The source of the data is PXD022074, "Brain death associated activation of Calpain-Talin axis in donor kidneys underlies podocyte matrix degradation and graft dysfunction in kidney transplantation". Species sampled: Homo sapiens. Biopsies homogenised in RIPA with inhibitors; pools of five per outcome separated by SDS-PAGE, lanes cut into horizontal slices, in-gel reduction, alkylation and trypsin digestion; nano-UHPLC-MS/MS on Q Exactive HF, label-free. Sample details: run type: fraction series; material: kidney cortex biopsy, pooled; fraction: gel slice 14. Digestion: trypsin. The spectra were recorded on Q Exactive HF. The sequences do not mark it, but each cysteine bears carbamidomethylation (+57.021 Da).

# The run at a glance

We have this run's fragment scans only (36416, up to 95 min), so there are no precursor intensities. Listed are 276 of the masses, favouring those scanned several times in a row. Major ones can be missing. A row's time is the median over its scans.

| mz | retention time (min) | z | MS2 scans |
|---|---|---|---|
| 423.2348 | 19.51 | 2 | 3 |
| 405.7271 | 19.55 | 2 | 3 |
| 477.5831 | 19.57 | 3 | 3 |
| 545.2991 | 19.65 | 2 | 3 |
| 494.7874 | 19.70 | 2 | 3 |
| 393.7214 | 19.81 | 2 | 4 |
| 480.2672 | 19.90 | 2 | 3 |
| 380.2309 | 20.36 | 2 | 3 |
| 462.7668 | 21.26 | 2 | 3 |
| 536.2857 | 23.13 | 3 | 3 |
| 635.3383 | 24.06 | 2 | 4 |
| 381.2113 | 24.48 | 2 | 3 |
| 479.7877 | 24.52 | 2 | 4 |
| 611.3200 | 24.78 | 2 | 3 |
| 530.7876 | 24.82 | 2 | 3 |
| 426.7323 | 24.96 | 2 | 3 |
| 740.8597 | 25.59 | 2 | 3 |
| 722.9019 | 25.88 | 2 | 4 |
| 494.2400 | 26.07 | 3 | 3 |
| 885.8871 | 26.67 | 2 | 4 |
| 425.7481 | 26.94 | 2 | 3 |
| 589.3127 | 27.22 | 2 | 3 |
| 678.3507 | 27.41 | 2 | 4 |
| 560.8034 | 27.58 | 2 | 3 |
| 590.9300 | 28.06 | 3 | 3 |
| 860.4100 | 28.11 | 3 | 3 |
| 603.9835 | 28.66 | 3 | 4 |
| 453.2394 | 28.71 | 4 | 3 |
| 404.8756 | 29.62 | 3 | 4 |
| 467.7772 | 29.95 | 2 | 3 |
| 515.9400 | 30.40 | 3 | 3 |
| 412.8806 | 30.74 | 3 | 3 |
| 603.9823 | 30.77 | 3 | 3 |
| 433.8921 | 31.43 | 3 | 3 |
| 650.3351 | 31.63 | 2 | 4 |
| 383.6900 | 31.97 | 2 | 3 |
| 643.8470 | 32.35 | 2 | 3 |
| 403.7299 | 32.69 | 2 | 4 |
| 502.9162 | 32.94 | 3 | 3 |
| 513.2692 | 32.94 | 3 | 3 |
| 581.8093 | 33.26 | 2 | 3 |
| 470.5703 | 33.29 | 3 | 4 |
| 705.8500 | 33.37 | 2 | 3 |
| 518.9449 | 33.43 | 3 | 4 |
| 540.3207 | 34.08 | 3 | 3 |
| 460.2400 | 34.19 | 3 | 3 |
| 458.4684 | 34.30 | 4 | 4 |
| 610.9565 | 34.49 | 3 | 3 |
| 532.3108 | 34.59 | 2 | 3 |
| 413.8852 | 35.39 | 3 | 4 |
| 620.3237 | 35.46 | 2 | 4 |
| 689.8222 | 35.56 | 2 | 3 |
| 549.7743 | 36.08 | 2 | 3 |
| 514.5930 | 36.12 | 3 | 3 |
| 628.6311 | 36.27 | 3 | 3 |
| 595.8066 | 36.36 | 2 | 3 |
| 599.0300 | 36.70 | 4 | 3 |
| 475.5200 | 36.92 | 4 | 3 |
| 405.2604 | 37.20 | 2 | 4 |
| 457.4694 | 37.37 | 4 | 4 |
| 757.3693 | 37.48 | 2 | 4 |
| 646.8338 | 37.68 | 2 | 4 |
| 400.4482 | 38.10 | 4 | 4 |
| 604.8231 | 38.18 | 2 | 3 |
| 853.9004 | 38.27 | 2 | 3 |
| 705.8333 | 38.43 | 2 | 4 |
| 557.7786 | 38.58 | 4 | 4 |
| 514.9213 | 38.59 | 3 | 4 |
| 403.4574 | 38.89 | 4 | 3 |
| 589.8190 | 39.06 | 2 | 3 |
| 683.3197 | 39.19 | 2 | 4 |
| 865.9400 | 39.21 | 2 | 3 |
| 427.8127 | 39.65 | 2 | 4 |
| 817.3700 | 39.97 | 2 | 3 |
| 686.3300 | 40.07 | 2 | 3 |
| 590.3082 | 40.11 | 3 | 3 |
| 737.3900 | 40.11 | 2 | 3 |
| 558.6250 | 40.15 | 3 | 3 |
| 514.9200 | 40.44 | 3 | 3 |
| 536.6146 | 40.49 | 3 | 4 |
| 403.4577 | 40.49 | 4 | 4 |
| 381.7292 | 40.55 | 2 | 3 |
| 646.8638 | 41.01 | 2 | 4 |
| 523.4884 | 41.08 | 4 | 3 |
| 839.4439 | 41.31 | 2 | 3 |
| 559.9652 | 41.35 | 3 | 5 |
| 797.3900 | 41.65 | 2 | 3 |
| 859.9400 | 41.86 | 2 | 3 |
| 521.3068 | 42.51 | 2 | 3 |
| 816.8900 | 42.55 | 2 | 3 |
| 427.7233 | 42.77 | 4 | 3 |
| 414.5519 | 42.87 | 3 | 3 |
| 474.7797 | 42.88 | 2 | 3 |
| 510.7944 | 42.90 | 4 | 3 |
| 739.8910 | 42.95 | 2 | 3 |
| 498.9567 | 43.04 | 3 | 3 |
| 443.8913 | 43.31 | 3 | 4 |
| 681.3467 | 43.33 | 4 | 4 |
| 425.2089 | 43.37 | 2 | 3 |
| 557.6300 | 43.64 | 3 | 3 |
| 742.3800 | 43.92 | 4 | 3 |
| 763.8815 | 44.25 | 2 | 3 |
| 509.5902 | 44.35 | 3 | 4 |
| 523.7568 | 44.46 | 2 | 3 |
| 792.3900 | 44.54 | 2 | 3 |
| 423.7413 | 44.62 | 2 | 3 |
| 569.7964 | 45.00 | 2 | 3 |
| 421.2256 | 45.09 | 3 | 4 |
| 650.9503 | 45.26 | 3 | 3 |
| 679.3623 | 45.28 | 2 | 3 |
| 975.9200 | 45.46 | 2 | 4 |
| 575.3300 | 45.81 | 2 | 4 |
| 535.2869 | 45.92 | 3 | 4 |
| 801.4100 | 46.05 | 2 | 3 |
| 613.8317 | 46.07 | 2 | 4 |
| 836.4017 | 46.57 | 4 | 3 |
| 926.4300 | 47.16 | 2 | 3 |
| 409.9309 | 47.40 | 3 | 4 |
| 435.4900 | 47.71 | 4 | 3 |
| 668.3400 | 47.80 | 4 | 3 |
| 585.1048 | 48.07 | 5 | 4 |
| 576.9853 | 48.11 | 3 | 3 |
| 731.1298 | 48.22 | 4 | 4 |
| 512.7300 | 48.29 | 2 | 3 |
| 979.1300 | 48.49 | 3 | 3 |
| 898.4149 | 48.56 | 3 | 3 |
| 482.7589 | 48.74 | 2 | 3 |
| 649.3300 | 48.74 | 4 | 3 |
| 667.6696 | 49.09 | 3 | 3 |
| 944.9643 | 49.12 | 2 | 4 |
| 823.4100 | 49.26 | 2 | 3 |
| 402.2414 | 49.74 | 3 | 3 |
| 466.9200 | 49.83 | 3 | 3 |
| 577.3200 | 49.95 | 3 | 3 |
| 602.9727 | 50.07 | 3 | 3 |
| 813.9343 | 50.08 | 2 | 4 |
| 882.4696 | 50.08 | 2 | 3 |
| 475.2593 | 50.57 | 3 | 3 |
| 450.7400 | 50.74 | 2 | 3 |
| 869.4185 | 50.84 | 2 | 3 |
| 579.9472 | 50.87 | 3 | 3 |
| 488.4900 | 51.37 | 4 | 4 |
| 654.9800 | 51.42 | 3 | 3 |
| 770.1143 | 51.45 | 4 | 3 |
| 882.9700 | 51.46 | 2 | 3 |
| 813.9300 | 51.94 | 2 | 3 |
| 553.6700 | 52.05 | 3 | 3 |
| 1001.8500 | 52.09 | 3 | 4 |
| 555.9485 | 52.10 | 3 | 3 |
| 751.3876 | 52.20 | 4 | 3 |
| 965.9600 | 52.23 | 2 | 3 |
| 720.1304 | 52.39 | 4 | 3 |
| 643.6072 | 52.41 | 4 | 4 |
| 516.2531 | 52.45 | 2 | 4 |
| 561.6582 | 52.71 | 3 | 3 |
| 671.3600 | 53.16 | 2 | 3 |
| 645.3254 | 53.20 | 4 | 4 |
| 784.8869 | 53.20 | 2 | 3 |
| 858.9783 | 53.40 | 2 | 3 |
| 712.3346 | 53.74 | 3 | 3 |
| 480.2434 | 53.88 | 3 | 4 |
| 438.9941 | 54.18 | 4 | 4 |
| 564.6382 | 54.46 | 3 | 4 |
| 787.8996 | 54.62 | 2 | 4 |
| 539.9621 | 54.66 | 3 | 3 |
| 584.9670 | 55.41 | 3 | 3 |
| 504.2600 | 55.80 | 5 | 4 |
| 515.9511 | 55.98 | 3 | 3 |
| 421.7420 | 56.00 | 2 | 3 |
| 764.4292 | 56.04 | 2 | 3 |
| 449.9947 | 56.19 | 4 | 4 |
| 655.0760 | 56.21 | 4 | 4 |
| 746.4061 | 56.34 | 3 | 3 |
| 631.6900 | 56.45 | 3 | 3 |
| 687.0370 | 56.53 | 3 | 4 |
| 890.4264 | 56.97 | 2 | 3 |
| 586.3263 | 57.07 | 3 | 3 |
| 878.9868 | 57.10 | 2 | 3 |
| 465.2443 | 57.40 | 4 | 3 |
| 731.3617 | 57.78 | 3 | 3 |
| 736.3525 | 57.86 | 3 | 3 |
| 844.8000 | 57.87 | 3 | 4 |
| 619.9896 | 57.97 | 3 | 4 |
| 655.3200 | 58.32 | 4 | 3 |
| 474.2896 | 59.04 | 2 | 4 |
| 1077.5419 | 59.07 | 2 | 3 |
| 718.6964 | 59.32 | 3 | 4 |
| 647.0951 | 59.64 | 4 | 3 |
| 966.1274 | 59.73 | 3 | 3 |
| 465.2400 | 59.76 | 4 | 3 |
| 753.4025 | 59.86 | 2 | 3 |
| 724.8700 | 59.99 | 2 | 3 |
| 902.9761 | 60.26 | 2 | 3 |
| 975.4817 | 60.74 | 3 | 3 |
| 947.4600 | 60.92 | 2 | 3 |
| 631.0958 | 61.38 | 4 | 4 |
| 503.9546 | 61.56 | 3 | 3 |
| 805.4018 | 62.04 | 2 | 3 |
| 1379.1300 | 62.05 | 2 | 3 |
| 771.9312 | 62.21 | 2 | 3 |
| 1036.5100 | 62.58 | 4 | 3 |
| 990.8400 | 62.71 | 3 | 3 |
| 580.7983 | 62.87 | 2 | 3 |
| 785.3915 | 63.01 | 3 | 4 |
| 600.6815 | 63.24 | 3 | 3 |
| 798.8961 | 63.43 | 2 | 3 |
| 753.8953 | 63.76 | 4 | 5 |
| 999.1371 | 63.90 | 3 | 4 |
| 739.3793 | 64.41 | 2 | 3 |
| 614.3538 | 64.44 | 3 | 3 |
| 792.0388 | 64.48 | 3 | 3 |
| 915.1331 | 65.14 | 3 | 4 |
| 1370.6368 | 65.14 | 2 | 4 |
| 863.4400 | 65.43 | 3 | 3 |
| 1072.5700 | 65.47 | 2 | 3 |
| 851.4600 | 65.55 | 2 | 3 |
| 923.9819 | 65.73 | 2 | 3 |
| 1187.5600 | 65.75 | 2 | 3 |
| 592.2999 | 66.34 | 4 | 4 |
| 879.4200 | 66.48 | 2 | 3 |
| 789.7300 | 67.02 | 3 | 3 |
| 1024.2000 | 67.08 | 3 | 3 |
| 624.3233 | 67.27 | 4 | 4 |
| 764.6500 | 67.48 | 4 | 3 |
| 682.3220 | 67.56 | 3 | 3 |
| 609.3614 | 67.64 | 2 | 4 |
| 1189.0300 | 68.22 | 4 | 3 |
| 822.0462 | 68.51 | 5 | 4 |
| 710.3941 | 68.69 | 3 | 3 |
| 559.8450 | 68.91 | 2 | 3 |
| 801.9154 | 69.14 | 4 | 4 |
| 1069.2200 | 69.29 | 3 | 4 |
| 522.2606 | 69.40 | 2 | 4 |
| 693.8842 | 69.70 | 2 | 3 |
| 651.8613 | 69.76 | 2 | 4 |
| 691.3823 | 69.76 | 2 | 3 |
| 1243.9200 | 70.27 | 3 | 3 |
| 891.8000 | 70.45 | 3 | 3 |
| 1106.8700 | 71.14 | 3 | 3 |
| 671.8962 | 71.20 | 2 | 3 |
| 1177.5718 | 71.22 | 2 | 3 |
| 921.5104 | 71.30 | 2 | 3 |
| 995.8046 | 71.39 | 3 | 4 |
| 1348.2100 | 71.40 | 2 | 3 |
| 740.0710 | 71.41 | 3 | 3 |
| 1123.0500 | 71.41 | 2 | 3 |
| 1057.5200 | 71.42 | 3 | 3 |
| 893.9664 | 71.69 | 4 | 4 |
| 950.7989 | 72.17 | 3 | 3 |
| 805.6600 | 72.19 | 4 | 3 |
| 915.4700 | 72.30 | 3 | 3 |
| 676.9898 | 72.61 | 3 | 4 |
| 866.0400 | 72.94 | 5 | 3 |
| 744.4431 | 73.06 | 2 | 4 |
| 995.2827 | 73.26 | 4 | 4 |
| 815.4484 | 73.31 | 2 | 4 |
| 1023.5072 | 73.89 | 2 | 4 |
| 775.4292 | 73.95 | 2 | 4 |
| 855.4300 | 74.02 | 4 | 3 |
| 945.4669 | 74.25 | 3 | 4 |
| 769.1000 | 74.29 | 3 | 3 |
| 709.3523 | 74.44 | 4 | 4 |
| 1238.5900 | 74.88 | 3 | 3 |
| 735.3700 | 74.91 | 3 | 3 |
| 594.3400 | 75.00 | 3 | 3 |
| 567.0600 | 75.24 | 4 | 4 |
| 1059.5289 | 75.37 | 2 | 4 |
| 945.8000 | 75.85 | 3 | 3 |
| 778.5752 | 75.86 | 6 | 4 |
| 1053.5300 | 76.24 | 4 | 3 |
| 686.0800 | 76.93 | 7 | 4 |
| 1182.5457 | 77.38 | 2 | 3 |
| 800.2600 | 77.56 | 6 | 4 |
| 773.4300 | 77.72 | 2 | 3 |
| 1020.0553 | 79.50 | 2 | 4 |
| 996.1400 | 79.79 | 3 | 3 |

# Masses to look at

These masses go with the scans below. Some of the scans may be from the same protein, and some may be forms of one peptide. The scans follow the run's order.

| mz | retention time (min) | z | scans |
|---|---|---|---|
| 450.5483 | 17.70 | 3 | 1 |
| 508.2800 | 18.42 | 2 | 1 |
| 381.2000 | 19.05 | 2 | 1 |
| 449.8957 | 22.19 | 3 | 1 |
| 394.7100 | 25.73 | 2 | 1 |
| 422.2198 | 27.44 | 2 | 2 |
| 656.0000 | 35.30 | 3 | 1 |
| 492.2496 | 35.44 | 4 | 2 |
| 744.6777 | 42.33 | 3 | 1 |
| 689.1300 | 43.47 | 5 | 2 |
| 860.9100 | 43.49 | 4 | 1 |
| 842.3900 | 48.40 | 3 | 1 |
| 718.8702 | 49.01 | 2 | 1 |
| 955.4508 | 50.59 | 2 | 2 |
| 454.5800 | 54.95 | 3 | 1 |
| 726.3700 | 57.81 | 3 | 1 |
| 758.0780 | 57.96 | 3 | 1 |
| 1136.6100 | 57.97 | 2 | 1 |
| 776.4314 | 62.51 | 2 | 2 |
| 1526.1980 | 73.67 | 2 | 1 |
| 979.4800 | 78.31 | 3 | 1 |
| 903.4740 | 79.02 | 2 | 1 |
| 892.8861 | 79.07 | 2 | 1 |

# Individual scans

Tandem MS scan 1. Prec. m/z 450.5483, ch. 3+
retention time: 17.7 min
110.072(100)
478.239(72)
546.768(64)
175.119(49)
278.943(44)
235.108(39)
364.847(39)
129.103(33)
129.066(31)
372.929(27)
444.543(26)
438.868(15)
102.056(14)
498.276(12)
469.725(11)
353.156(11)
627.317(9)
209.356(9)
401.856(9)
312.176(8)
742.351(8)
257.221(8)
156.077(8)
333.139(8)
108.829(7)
Interpreted peaks: {"y1 +R": 175.119, "y2 +H": 312.176, "y4 +SV": 498.276, "y5 +E": 627.317, "y6 +D": 742.351, "y8 2+ +GR": 478.239, "y9 2+ +H": 546.768, "y9 3+": 364.847, "y8-NH3 2+": 469.725, "b6-H2O 2+": 353.156, "a1": 102.056, "parent-H2O 3+": 444.543, "immonium H": 110.072}
Hits:
- EQHGRDESVHR - 0.99
Source protein: Probable D-lactate dehydrogenase, mitochondrial (LDHD, Q86WU2)

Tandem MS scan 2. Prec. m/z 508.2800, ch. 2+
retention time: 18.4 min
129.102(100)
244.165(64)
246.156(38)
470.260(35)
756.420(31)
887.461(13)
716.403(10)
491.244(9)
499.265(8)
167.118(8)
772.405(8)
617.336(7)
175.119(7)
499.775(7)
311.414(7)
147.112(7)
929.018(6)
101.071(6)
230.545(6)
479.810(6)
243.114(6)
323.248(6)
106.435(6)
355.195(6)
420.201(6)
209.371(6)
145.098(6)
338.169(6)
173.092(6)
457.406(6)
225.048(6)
Interpreted peaks: {"y1 +K": 147.112, "y2 +P": 244.165, "y4 +PE": 470.260, "y7 +TGK": 756.420, "y8 +M": 887.461, "b7": 772.405, "y1-H2O": 129.102, "y3-H2O": 355.195, "b2-NH3": 243.114, "parent-NH3 2+": 499.775}
Hits:
- KMTGKPEPK - 0.90
Source protein: 5'-nucleotidase domain-containing protein 1 (NT5DC1, Q5TFE4)

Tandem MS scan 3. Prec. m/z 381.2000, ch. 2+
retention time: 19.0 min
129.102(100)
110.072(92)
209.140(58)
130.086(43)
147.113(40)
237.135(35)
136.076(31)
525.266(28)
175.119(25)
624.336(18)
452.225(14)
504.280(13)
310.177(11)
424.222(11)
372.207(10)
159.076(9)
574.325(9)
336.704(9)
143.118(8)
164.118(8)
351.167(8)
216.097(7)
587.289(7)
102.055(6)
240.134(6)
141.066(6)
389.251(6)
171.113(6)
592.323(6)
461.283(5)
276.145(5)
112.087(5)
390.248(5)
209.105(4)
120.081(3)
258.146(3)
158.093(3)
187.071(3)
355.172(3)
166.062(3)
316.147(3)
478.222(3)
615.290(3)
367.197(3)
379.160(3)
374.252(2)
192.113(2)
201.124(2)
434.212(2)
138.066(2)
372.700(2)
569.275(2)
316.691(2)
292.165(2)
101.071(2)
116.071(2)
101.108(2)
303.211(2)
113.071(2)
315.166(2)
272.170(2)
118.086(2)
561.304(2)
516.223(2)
Interpreted peaks: {"y1 +K": 147.113, "y2 +Y": 310.177, "y3 +G": 367.197, "y4 +G": 424.222, "y5 +T": 525.266, "y6 +V": 624.336, "b2 +HV": 237.135, "b5 +TGG": 452.225, "b6 +Y": 615.290, "y1-H2O": 129.102, "y1-NH3": 130.086, "y2-H2O": 292.165, "b5-H2O": 434.212, "a2": 209.140, "int. TG-H2O": 141.066, "int. TG": 159.076, "int. VT": 201.124, "int. TGG": 216.097, "int. VTG-H2O": 240.134, "int. VTG": 258.146, "int. VTGG": 315.166, "int. TGGY": 379.160, "immonium K": 101.108, "immonium H": 110.072, "immonium Y": 136.076}
Hits:
- HVTGGYK - 0.99
Source protein: Sorting nexin-30 (SNX30, Q5VWJ9)

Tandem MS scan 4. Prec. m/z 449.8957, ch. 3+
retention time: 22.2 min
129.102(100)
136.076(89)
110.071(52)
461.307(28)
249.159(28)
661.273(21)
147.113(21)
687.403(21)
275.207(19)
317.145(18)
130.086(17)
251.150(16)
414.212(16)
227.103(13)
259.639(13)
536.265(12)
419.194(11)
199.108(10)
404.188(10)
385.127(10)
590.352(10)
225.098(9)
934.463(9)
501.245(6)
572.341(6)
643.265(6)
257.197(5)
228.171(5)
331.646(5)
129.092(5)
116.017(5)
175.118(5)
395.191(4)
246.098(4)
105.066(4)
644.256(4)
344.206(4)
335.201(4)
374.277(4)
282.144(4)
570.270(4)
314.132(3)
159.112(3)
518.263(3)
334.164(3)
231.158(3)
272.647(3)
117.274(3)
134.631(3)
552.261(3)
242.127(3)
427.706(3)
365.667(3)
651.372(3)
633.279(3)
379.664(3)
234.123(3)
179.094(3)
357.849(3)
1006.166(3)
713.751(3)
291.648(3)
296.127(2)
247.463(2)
Interpreted peaks: {"y1 +K": 147.113, "y2 +K": 275.207, "y3 +V": 374.277, "y4 +S": 461.307, "y4 2+": 231.158, "y5 +E": 590.352, "y6 +P": 687.403, "y6 2+": 344.206, "y8 +SC": 934.463, "y9 2+ +H": 536.265, "b3 +YLH": 414.212, "b4 +S": 501.245, "b5 +C": 661.273, "b6 2+ +P": 379.664, "y1-H2O": 129.102, "y1-NH3": 130.086, "y2-H2O": 257.197, "y5-H2O": 572.341, "y6-H2O 2+": 335.201, "b5-H2O": 643.265, "a2": 249.159, "a5": 633.279, "int. PE-CO": 199.108, "int. HS": 225.098, "int. PE": 227.103, "int. VK": 228.171, "int. LH": 251.150, "int. PES": 314.132, "int. HSC": 385.127, "immonium H": 110.071, "immonium Y": 136.076}
Hits:
- YLHSCPESVKK - 0.99
Source protein: 5'-nucleotidase domain-containing protein 1 (NT5DC1, Q5TFE4)

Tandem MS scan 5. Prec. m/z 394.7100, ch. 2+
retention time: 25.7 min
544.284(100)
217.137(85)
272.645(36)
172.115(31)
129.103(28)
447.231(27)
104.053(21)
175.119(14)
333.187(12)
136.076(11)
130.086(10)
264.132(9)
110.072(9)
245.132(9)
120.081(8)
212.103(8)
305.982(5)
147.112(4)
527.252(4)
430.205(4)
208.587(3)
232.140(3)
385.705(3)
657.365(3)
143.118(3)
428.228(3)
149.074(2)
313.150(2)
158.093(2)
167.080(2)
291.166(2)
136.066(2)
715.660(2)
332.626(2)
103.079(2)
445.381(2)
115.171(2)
Interpreted peaks: {"y1 +R": 175.119, "y2 +G": 232.140, "y3 +T": 333.187, "y4 +N": 447.231, "y5 +P": 544.284, "y5 2+": 272.645, "y6 +L": 657.365, "b2 +ML": 245.132, "y1-NH3": 158.093, "y4-NH3": 430.205, "y5-NH3": 527.252, "y5-NH3 2+": 264.132, "a2": 217.137, "parent-H2O 2+": 385.705, "int. PN": 212.103, "int. PNT": 313.150, "immonium M": 104.053}
Hits:
- MLPNTGR - 0.99
Source protein: Hydroxysteroid dehydrogenase-like protein 2 (HSDL2, Q6YN16)

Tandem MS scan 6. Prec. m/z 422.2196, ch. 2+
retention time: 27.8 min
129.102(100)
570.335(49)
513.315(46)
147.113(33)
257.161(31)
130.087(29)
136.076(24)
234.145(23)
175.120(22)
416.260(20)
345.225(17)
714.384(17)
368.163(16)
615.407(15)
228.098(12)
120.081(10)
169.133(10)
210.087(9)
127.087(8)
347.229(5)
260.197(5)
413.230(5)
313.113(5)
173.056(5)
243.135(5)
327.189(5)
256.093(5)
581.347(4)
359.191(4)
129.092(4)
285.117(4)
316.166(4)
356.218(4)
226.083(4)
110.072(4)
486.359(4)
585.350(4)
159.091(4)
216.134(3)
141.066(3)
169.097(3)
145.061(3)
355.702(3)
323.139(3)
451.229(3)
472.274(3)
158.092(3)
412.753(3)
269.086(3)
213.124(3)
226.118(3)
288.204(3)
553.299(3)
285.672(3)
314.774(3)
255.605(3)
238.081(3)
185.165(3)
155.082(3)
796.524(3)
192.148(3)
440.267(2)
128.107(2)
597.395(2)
Interpreted peaks: {"y1 +R": 175.120, "y2 +L": 288.204, "y3 +G": 345.225, "y4 +A": 416.260, "y5 +P": 513.315, "y5 2+": 257.161, "y6 +G": 570.335, "y6 2+": 285.672, "b2 +DG": 173.056, "y1-NH3": 158.092, "y7-H2O 2+": 327.189, "y8-H2O 2+": 355.702, "b3-H2O": 256.093, "b4-H2O": 313.113, "a2": 145.061, "int. GPA": 226.118}
Hits:
- DGTGPAGLR - 0.99
Source protein: Phagosome assembly factor 1 (PHAF1, Q9BSU1)

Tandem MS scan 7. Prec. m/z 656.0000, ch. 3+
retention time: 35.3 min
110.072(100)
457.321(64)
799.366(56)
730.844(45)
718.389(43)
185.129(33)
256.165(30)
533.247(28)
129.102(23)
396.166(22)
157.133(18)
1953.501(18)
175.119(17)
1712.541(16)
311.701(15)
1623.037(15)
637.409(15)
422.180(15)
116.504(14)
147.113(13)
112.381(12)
Interpreted peaks: {"y1 +R": 175.119, "y7": 718.389, "y14 2+": 730.844, "y15 2+ +H": 799.366, "b2 +AL": 185.129, "b3 +A": 256.165, "a2": 157.133, "immonium H": 110.072}
Hits:
- ALALHGTCTGEHGIGMGKR - 0.90
Source protein: Probable D-lactate dehydrogenase, mitochondrial (LDHD, Q86WU2)

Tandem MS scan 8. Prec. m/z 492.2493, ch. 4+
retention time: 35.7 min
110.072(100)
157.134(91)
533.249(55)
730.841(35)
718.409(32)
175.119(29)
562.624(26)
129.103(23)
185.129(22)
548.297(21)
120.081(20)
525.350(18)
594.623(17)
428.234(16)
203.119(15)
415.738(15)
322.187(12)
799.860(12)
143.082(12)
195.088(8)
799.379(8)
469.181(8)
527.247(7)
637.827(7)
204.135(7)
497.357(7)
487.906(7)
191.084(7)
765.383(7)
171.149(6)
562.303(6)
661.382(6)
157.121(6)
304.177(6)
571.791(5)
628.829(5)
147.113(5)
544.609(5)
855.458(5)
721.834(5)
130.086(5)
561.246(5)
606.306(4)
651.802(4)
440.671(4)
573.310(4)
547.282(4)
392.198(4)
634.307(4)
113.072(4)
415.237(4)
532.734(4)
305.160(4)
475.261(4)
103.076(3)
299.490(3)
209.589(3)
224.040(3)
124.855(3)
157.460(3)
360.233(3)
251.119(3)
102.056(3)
The same neutral mass as scan 7, at another charge and at about the same time. Shared peaks include that scan's b2, y1 and y14 2+.
Interpreted peaks: {"y1 +R": 175.119, "y3 +GK": 360.233, "y5 +GM": 548.297, "y6 +I": 661.382, "y7 +G": 718.409, "y8 +H": 855.458, "y8 2+": 428.234, "y11 2+ +TGE": 571.791, "y12 2+ +C": 651.802, "y14 2+ +GT": 730.841, "y15 3+ +H": 533.249, "y17 3+ +AL": 594.623, "b2 +AL": 185.129, "y14-H2O 2+": 721.834, "a2": 157.134, "int. HG": 195.088, "int. ALH": 322.187, "immonium E": 102.056, "immonium H": 110.072}
Hits:
- ALALHGTCTGEHGIGMGKR - 0.99
Source protein: Probable D-lactate dehydrogenase, mitochondrial (LDHD, Q86WU2)

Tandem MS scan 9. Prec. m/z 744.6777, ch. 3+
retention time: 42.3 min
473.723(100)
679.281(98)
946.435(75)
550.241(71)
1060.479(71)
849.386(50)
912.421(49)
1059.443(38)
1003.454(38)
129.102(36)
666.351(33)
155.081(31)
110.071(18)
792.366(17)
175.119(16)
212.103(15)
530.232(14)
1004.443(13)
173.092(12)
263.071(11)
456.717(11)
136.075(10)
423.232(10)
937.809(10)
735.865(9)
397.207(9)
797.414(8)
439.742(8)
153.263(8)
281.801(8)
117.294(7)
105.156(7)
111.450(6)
Interpreted peaks: {"y1 +R": 175.119, "y4 +SQC": 550.241, "y5 +E": 679.281, "y6 +I": 792.366, "y7 +G": 849.386, "y8 +P": 946.435, "y8 2+": 473.723, "y9 +G": 1003.454, "y10 +G": 1060.479, "b2 +TA": 173.092, "b4 +IH": 423.232, "b7 +TAA": 666.351, "b9 +MD": 912.421, "b9 2+": 456.717, "b10 +M(ox)": 1059.443, "b10 2+": 530.232, "b2-H2O": 155.081, "int. GGP": 212.103, "int. DM(ox)": 263.071, "int. PGIE": 397.207, "immonium H": 110.071}
Hits:
- TAIHTAAMDM(ox)LGGPGIESQCR - 0.95
Source protein: Hydroxysteroid dehydrogenase-like protein 2 (HSDL2, Q6YN16)

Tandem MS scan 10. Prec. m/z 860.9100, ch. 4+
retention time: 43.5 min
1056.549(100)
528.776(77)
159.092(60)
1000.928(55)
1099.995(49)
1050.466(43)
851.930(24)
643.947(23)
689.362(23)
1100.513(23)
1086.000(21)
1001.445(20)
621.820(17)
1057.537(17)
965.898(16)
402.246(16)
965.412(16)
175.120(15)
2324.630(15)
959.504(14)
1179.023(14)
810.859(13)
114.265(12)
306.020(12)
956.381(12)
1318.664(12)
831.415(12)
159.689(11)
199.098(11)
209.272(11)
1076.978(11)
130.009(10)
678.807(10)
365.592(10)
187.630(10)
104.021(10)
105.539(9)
Interpreted peaks: {"y1 +R": 175.120, "y7": 831.415, "y8 +Q": 959.504, "y9 +P": 1056.549, "y9 2+": 528.776, "y10 2+ +W": 621.820, "b13 2+": 810.859, "b16 2+ +PPD": 965.412, "b16 3+": 643.947, "b17 2+ +A": 1000.928, "b18 2+ +V": 1050.466, "b19 2+ +V": 1099.995, "immonium W": 159.092}
Hits:
- EQHGRDESVHRCEPPDAVVWPQNVEQVSR - 0.90
Source protein: Probable D-lactate dehydrogenase, mitochondrial (LDHD, Q86WU2)

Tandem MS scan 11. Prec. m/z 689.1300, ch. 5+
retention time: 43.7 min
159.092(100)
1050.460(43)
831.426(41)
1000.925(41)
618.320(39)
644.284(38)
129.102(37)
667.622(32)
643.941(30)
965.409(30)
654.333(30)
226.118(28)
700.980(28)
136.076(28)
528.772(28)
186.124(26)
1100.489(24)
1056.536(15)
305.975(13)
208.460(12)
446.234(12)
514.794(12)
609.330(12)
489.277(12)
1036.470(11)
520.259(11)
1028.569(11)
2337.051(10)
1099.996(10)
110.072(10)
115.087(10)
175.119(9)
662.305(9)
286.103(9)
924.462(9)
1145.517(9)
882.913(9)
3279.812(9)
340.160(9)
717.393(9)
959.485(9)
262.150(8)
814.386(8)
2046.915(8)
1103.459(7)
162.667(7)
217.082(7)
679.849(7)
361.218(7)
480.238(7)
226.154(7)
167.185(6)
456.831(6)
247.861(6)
Interpreted peaks: {"y1 +R": 175.119, "y2 +S": 262.150, "y3 +V": 361.218, "y4 +Q": 489.277, "y5 +E": 618.320, "y6 +V": 717.393, "y7 +N": 831.426, "y8 +Q": 959.485, "y8 2+": 480.238, "y9 +P": 1056.536, "y9 2+": 528.772, "b16 2+": 965.409, "b16 3+": 643.941, "b17 2+ +A": 1000.925, "b17 3+": 667.622, "b18 2+ +V": 1050.460, "b19 2+ +V": 1099.996, "y9-NH3 2+": 520.259, "int. ES": 217.082, "int. PQ": 226.118, "int. PQN": 340.160, "immonium H": 110.072, "immonium W": 159.092, "b19 2+ 13C": 1100.489}
Hits:
- EQHGRDESVHRCEPPDAVVWPQNVEQVSR via the M+1 peak - 0.90
Source protein: Probable D-lactate dehydrogenase, mitochondrial (LDHD, Q86WU2)

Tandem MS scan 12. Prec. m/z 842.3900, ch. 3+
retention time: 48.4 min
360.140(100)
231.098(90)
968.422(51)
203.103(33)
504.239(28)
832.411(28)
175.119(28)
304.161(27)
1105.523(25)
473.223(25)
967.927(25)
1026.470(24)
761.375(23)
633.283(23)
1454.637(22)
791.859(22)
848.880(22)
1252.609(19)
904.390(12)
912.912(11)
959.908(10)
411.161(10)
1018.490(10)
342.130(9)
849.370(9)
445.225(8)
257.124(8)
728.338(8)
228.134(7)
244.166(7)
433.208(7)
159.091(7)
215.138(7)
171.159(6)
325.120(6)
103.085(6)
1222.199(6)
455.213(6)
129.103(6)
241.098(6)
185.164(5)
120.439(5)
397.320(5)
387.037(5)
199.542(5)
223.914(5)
Interpreted peaks: {"y1 +R": 175.119, "y2 +E": 304.161, "y3 +E": 433.208, "y4 +A": 504.239, "y5 +E": 633.283, "y6 +K": 761.375, "y7 +A": 832.411, "y8 +W": 1018.490, "y9 +S": 1105.523, "y10 +F": 1252.609, "y12 +SD": 1454.637, "y14 2+ +GA": 791.859, "y15 2+ +N": 848.880, "y16 2+ +Q": 912.912, "y18 2+ +VQ": 1026.470, "b2 +TE": 231.098, "b3 +E": 360.140, "b4 +I": 473.223, "y16-NH3 2+": 904.390, "y17-H2O 2+": 967.927, "y17-NH3 2+": 968.422, "b3-H2O": 342.130, "b4-H2O": 455.213, "a2": 203.103, "a4": 445.225, "int. VQ": 228.134, "int. QQ": 257.124, "immonium W": 159.091}
Hits:
- TEEIVQQNGASDFSWAKEAEER via the M+1 peak - 0.98
Source protein: Probable D-lactate dehydrogenase, mitochondrial (LDHD, Q86WU2)

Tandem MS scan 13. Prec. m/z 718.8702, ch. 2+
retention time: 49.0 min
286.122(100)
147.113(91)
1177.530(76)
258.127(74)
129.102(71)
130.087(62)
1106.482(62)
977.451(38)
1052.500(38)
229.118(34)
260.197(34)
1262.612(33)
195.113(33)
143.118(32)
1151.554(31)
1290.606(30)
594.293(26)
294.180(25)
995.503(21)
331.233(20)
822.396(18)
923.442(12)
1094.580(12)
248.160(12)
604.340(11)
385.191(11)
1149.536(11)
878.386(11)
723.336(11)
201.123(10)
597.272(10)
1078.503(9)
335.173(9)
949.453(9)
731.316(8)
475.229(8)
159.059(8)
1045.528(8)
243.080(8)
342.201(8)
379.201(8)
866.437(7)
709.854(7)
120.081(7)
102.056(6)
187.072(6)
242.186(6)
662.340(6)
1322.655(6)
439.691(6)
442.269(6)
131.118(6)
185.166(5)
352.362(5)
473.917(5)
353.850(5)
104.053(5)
Interpreted peaks: {"y1 +K": 147.113, "y2 +L": 260.197, "y3 +A": 331.233, "b2 +GE": 187.072, "b6": 731.316, "b7 +F": 878.386, "b7 2+": 439.691, "b8 +V": 977.451, "b9 +E": 1106.482, "b10 +A": 1177.530, "b11 +L": 1290.606, "y1-H2O": 129.102, "y1-NH3": 130.087, "y2-H2O": 242.186, "y4-H2O": 442.269, "a8": 949.453, "a9": 1078.503, "a10": 1149.536, "a11": 1262.612, "parent-H2O 2+": 709.854, "immonium E": 102.056, "immonium F": 120.081}
Hits:
- GELCRDFVEALK - 0.90
Source protein: Probable D-lactate dehydrogenase, mitochondrial (LDHD, Q86WU2)

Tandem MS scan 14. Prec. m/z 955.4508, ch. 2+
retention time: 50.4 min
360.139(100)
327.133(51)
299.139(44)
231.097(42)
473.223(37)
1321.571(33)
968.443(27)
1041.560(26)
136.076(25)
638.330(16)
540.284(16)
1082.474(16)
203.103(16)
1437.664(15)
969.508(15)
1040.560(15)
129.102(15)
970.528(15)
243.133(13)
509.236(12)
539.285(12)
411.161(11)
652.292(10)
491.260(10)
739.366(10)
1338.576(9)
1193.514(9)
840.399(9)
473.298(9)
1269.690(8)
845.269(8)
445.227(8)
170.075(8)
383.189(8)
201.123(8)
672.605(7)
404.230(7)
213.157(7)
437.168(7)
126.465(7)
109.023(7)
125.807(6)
Interpreted peaks: {"y3 +WAK": 404.230, "y4 +S": 491.260, "y5 +F": 638.330, "y7 +SD": 840.399, "y9 +GA": 968.443, "y10 +N": 1082.474, "y13 +VQQ": 1437.664, "b2 +TE": 231.097, "b3 +E": 360.139, "b4 +I": 473.223, "y1-H2O": 129.102, "y2-NH3": 201.123, "y11-NH3": 1193.514, "y12-NH3": 1321.571, "a2": 203.103, "a4": 445.227, "int. IV": 213.157, "int. EI": 243.133, "int. SDFS": 437.168}
Hits:
- TEEIVQQNGASDFSWAK - 0.99
Source protein: Probable D-lactate dehydrogenase, mitochondrial (LDHD, Q86WU2)

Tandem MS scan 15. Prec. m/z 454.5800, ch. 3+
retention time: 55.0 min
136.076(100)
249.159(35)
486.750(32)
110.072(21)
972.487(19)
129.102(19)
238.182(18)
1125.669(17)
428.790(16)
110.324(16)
Interpreted peaks: {"b7": 972.487, "b7 2+": 486.750, "y1-H2O": 129.102, "a2": 249.159, "immonium Y": 136.076}
Hits:
- YLIFFKCKDK - 0.60
- other - 0.40
Source protein: Probable G-protein coupled receptor 141 (GPR141, Q7Z602), if the peptide is right

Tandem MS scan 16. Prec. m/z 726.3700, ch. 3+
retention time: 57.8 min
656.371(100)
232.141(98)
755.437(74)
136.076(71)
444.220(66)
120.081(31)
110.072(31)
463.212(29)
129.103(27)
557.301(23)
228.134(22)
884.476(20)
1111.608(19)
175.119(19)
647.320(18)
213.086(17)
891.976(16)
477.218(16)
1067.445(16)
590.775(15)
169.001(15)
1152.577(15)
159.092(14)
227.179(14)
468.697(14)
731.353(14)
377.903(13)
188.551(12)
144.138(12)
Interpreted peaks: {"y1 +R": 175.119, "y2 +G": 232.141, "y4 +PD": 444.220, "y5 +L": 557.301, "y6 +V": 656.371, "y7 +V": 755.437, "y8 +E": 884.476, "y10 +NL": 1111.608, "b8 2+": 477.218, "b10 2+ +LN": 590.775, "b11 2+ +L": 647.320, "b8-NH3 2+": 468.697, "int. PD": 213.086, "int. LN": 228.134, "immonium Y": 136.076}
Hits:
- YGTM(ox)RDNVLNLEVVLPDGR - 0.99
Source protein: Probable D-lactate dehydrogenase, mitochondrial (LDHD, Q86WU2)

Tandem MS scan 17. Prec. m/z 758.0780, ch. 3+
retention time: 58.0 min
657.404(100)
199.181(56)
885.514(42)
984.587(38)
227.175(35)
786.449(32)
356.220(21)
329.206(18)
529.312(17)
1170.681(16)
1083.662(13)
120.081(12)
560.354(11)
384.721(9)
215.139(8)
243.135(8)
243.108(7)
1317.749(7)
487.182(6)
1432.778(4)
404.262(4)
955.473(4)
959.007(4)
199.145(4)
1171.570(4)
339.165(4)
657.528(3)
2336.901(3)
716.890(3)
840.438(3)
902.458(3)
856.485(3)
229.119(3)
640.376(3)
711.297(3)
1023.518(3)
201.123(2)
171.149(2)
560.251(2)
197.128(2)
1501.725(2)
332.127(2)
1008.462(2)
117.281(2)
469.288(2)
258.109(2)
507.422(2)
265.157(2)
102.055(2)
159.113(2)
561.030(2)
Interpreted peaks: {"y3 +TRK": 404.262, "y5 +GV": 560.354, "y6 +P": 657.404, "y6 2+": 329.206, "y7 +E": 786.449, "y8 +V": 885.514, "y9 +V": 984.587, "y10 +V": 1083.662, "y11 +S": 1170.681, "y12 +F": 1317.749, "y13 +D": 1432.778, "y13 2+": 716.890, "y16 2+ +NQE": 902.458, "y17 2+ +L": 959.007, "y18 2+ +E": 1023.518, "b2 +IL": 227.175, "b3 +E": 356.220, "b7": 840.438, "b8 +D": 955.473, "y6-NH3": 640.376, "y7-H2O 2+": 384.721, "b10-H2O": 1171.570, "a2": 199.181, "int. VV-CO": 171.149, "int. VV": 199.145, "int. VT": 201.123, "int. LE-CO": 215.139, "int. VE": 229.119, "int. NQ": 243.108, "int. LE": 243.135, "int. QE": 258.109, "int. NQED": 487.182, "immonium E": 102.055, "immonium F": 120.081}
Hits:
- ILELNQEDFSVVVEPGVTRK - 0.99
Source protein: Probable D-lactate dehydrogenase, mitochondrial (LDHD, Q86WU2)

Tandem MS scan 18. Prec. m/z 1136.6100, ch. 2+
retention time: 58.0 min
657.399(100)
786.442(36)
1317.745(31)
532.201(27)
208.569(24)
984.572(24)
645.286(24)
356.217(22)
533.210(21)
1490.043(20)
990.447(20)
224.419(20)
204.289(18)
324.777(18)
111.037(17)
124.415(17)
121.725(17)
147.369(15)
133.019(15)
Same neutral mass as scan 17, in a different charge state and at about the same time. Shared peaks include that scan's b3, y6, y7, y9 and y12.
Interpreted peaks: {"y6": 657.399, "y7 +E": 786.442, "y9 +VV": 984.572, "y12 +FSV": 1317.745, "b3 +ILE": 356.217}
Hits:
- ILELNQEDFSVVVEPGVTRK - 0.90
Source protein: Probable D-lactate dehydrogenase, mitochondrial (LDHD, Q86WU2)

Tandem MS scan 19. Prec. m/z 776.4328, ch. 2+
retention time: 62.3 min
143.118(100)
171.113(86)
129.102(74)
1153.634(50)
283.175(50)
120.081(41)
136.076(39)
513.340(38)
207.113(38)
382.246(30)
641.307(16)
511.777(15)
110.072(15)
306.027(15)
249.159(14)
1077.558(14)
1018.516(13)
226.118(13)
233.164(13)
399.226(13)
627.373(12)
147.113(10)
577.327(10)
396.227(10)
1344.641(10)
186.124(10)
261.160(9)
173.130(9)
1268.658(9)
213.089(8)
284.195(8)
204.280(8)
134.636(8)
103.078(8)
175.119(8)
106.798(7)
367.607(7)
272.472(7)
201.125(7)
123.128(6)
Interpreted peaks: {"y5": 513.340, "y6 +N": 627.373, "y11": 1153.634, "y11 2+": 577.327, "y12 +D": 1268.658, "b2 +AV": 171.113, "b3 +L": 284.195, "b4 +D": 399.226, "a2": 143.118, "int. PGK": 283.175, "int. PGKV": 382.246, "int. PQGLMN": 641.307}
Hits:
- AVLDPQGLMNPGKVL - 0.90
Source protein: Probable D-lactate dehydrogenase, mitochondrial (LDHD, Q86WU2)

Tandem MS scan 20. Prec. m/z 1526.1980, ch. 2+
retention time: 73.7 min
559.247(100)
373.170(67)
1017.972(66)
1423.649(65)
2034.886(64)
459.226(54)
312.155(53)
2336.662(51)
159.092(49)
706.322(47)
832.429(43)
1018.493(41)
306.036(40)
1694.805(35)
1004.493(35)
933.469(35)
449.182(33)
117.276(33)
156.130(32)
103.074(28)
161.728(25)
Interpreted peaks: {"y9": 832.429, "y10 +T": 933.469, "y11 +A": 1004.493, "y15": 1423.649, "y18 +ASL": 1694.805, "y22 2+": 1017.972, "b4": 373.170, "b5 +W": 559.247, "b6 +F": 706.322, "int. PVD": 312.155, "int. FPVD": 459.226, "immonium W": 159.092}
Hits:
- DSGLWFPVDPGADASLCGMAATGASGTNAVR - 0.90
Source protein: Probable D-lactate dehydrogenase, mitochondrial (LDHD, Q86WU2)

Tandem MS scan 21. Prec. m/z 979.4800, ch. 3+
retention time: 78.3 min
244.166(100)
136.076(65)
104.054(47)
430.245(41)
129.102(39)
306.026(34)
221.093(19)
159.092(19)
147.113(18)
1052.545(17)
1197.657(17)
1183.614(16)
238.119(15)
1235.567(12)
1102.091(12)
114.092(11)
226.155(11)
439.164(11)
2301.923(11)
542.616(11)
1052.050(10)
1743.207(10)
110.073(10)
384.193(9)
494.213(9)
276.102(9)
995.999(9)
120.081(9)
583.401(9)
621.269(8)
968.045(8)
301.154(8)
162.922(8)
Interpreted peaks: {"y1 +K": 147.113, "y2 +P": 244.166, "y3 +W": 430.245, "y18 2+": 995.999, "y19 2+ +L": 1052.545, "y20 2+ +V": 1102.091, "y21 2+ +Y": 1183.614, "b2 +YG": 221.093, "b4 +MS": 439.164, "y1-H2O": 129.102, "y2-H2O": 226.155, "int. GMS": 276.102, "immonium M": 104.054, "immonium F": 120.081, "immonium Y": 136.076, "immonium W": 159.092}
Hits:
- YGMSMYVLGMAEEFKGEIAVN(deam)ALWPK via the M+1 peak - 0.80
- YGMSMYVLGMAEEFKGEIAVNALWPK via the M+2 peak - 0.10
Source protein: Hydroxysteroid dehydrogenase-like protein 2 (HSDL2, Q6YN16)

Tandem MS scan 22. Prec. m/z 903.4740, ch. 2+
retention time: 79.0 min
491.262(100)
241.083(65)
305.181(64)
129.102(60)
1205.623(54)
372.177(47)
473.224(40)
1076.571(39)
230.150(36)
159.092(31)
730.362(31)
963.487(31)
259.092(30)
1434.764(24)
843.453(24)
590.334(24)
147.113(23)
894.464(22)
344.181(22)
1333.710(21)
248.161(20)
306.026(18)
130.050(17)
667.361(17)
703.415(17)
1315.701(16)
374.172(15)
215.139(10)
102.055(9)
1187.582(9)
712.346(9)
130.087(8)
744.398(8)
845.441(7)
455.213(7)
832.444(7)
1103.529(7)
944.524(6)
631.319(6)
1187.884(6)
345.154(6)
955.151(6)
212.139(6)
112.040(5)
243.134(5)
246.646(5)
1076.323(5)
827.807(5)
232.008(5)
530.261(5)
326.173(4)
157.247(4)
Interpreted peaks: {"y1 +K": 147.113, "y2 +T": 248.161, "y3 +G": 305.181, "y4 +W": 491.262, "y5 +V": 590.334, "y6 +L": 703.415, "y8 +ME": 963.487, "y9 +L": 1076.571, "y10 +E": 1205.623, "y11 +K": 1333.710, "y11 2+": 667.361, "y12 +T": 1434.764, "b1 +(ac)-S": 130.050, "b2 +E": 259.092, "b3 +L": 372.177, "b4 +T": 473.224, "b6 +KE": 730.362, "b7 +L": 843.453, "b9 +ME": 1103.529, "y1-H2O": 129.102, "y1-NH3": 130.087, "y2-H2O": 230.150, "b2-H2O": 241.083, "b4-H2O": 455.213, "b6-H2O": 712.346, "a1": 102.055, "a3": 344.181, "parent-H2O 2+": 894.464, "int. LT": 215.139, "int. EL": 243.134, "int. WGT": 345.154, "int. ELM": 374.172, "immonium W": 159.092}
Hits:
- (ac)-SELTKELMELVWGTK - 0.99
Source protein: Ubiquitin carboxyl-terminal hydrolase MINDY-3 (MINDY3, Q9H8M7)

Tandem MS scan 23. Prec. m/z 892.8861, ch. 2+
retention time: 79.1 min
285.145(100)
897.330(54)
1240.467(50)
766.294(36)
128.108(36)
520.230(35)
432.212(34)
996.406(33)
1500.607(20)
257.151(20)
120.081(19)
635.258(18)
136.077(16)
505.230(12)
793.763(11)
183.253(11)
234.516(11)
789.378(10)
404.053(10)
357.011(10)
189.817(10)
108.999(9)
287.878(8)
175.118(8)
Interpreted peaks: {"y1 +R": 175.118, "y4 +ACN": 520.230, "y5 +D": 635.258, "y6 +M": 766.294, "y7 +M": 897.330, "y8 +V": 996.406, "y10 +DE": 1240.467, "y12 +FL": 1500.607, "b2 +(ac)-IE": 285.145, "b3 +F": 432.212, "b6 +LDE": 789.378, "a1": 128.108, "a2": 257.151, "int. EFLD": 505.230, "immonium F": 120.081}
Hits:
- (ac)-IEFLDEVMMDACNR - 0.85
- other - 0.15
Source protein: Probable D-lactate dehydrogenase, mitochondrial (LDHD, Q86WU2)

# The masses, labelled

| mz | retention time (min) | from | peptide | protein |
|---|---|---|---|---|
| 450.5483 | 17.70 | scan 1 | EQHGRDESVHR | LDHD |
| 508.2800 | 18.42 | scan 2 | KMTGKPEPK | NT5DC1 |
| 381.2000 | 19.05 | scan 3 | HVTGGYK | SNX30 |
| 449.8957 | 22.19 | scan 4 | YLHSCPESVKK | NT5DC1 |
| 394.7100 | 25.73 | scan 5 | MLPNTGR | HSDL2 |
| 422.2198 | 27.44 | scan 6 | DGTGPAGLR | PHAF1 |
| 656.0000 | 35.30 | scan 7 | ALALHGTCTGEHGIGMGKR | LDHD |
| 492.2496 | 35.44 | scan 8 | ALALHGTCTGEHGIGMGKR | LDHD |
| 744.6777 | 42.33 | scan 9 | TAIHTAAMDM(ox)LGGPGIESQCR | HSDL2 |
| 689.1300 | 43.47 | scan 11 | EQHGRDESVHRCEPPDAVVWPQNVEQVSR via the M+1 peak | LDHD |
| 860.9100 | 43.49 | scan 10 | EQHGRDESVHRCEPPDAVVWPQNVEQVSR | LDHD |
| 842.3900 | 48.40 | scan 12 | TEEIVQQNGASDFSWAKEAEER via the M+1 peak | LDHD |
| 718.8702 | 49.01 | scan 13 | GELCRDFVEALK | LDHD |
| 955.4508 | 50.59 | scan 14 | TEEIVQQNGASDFSWAK | LDHD |
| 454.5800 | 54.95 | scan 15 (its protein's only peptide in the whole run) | YLIFFKCKDK (uncertain) | GPR141, if the peptide is right (rests on one peptide) |
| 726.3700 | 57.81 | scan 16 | YGTM(ox)RDNVLNLEVVLPDGR | LDHD |
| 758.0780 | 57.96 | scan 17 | ILELNQEDFSVVVEPGVTRK | LDHD |
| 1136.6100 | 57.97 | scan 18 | ILELNQEDFSVVVEPGVTRK | LDHD |
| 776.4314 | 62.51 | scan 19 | AVLDPQGLMNPGKVL | LDHD |
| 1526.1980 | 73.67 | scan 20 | DSGLWFPVDPGADASLCGMAATGASGTNAVR | LDHD |
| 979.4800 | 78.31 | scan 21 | YGMSMYVLGMAEEFKGEIAVN(deam)ALWPK via the M+1 peak (uncertain) | HSDL2 |
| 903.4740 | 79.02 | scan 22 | (ac)-SELTKELMELVWGTK | MINDY3 |
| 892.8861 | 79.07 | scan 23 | (ac)-IEFLDEVMMDACNR | LDHD |

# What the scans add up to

- Scans 1, 7, 8, 10, 11, 12, 13, 14, 16, 17, 18, 19, 20 and 23: 11 peptides of Probable D-lactate dehydrogenase, mitochondrial (LDHD, Q86WU2). These scans cover residues 25-36, 52-80, 122-141, 149-198, 299-312, 342-363, 455-473 and 493-507 of its 507 residues.
- Scans 2 and 4: 2 peptides of 5'-nucleotidase domain-containing protein 1 (NT5DC1, Q5TFE4). These scans cover residues 193-203 and 299-307 of its 455 residues.
- Scans 5, 9 and 21: 3 peptides of Hydroxysteroid dehydrogenase-like protein 2 (HSDL2, Q6YN16). These scans cover residues 1-7 and 173-219 of its 418 residues.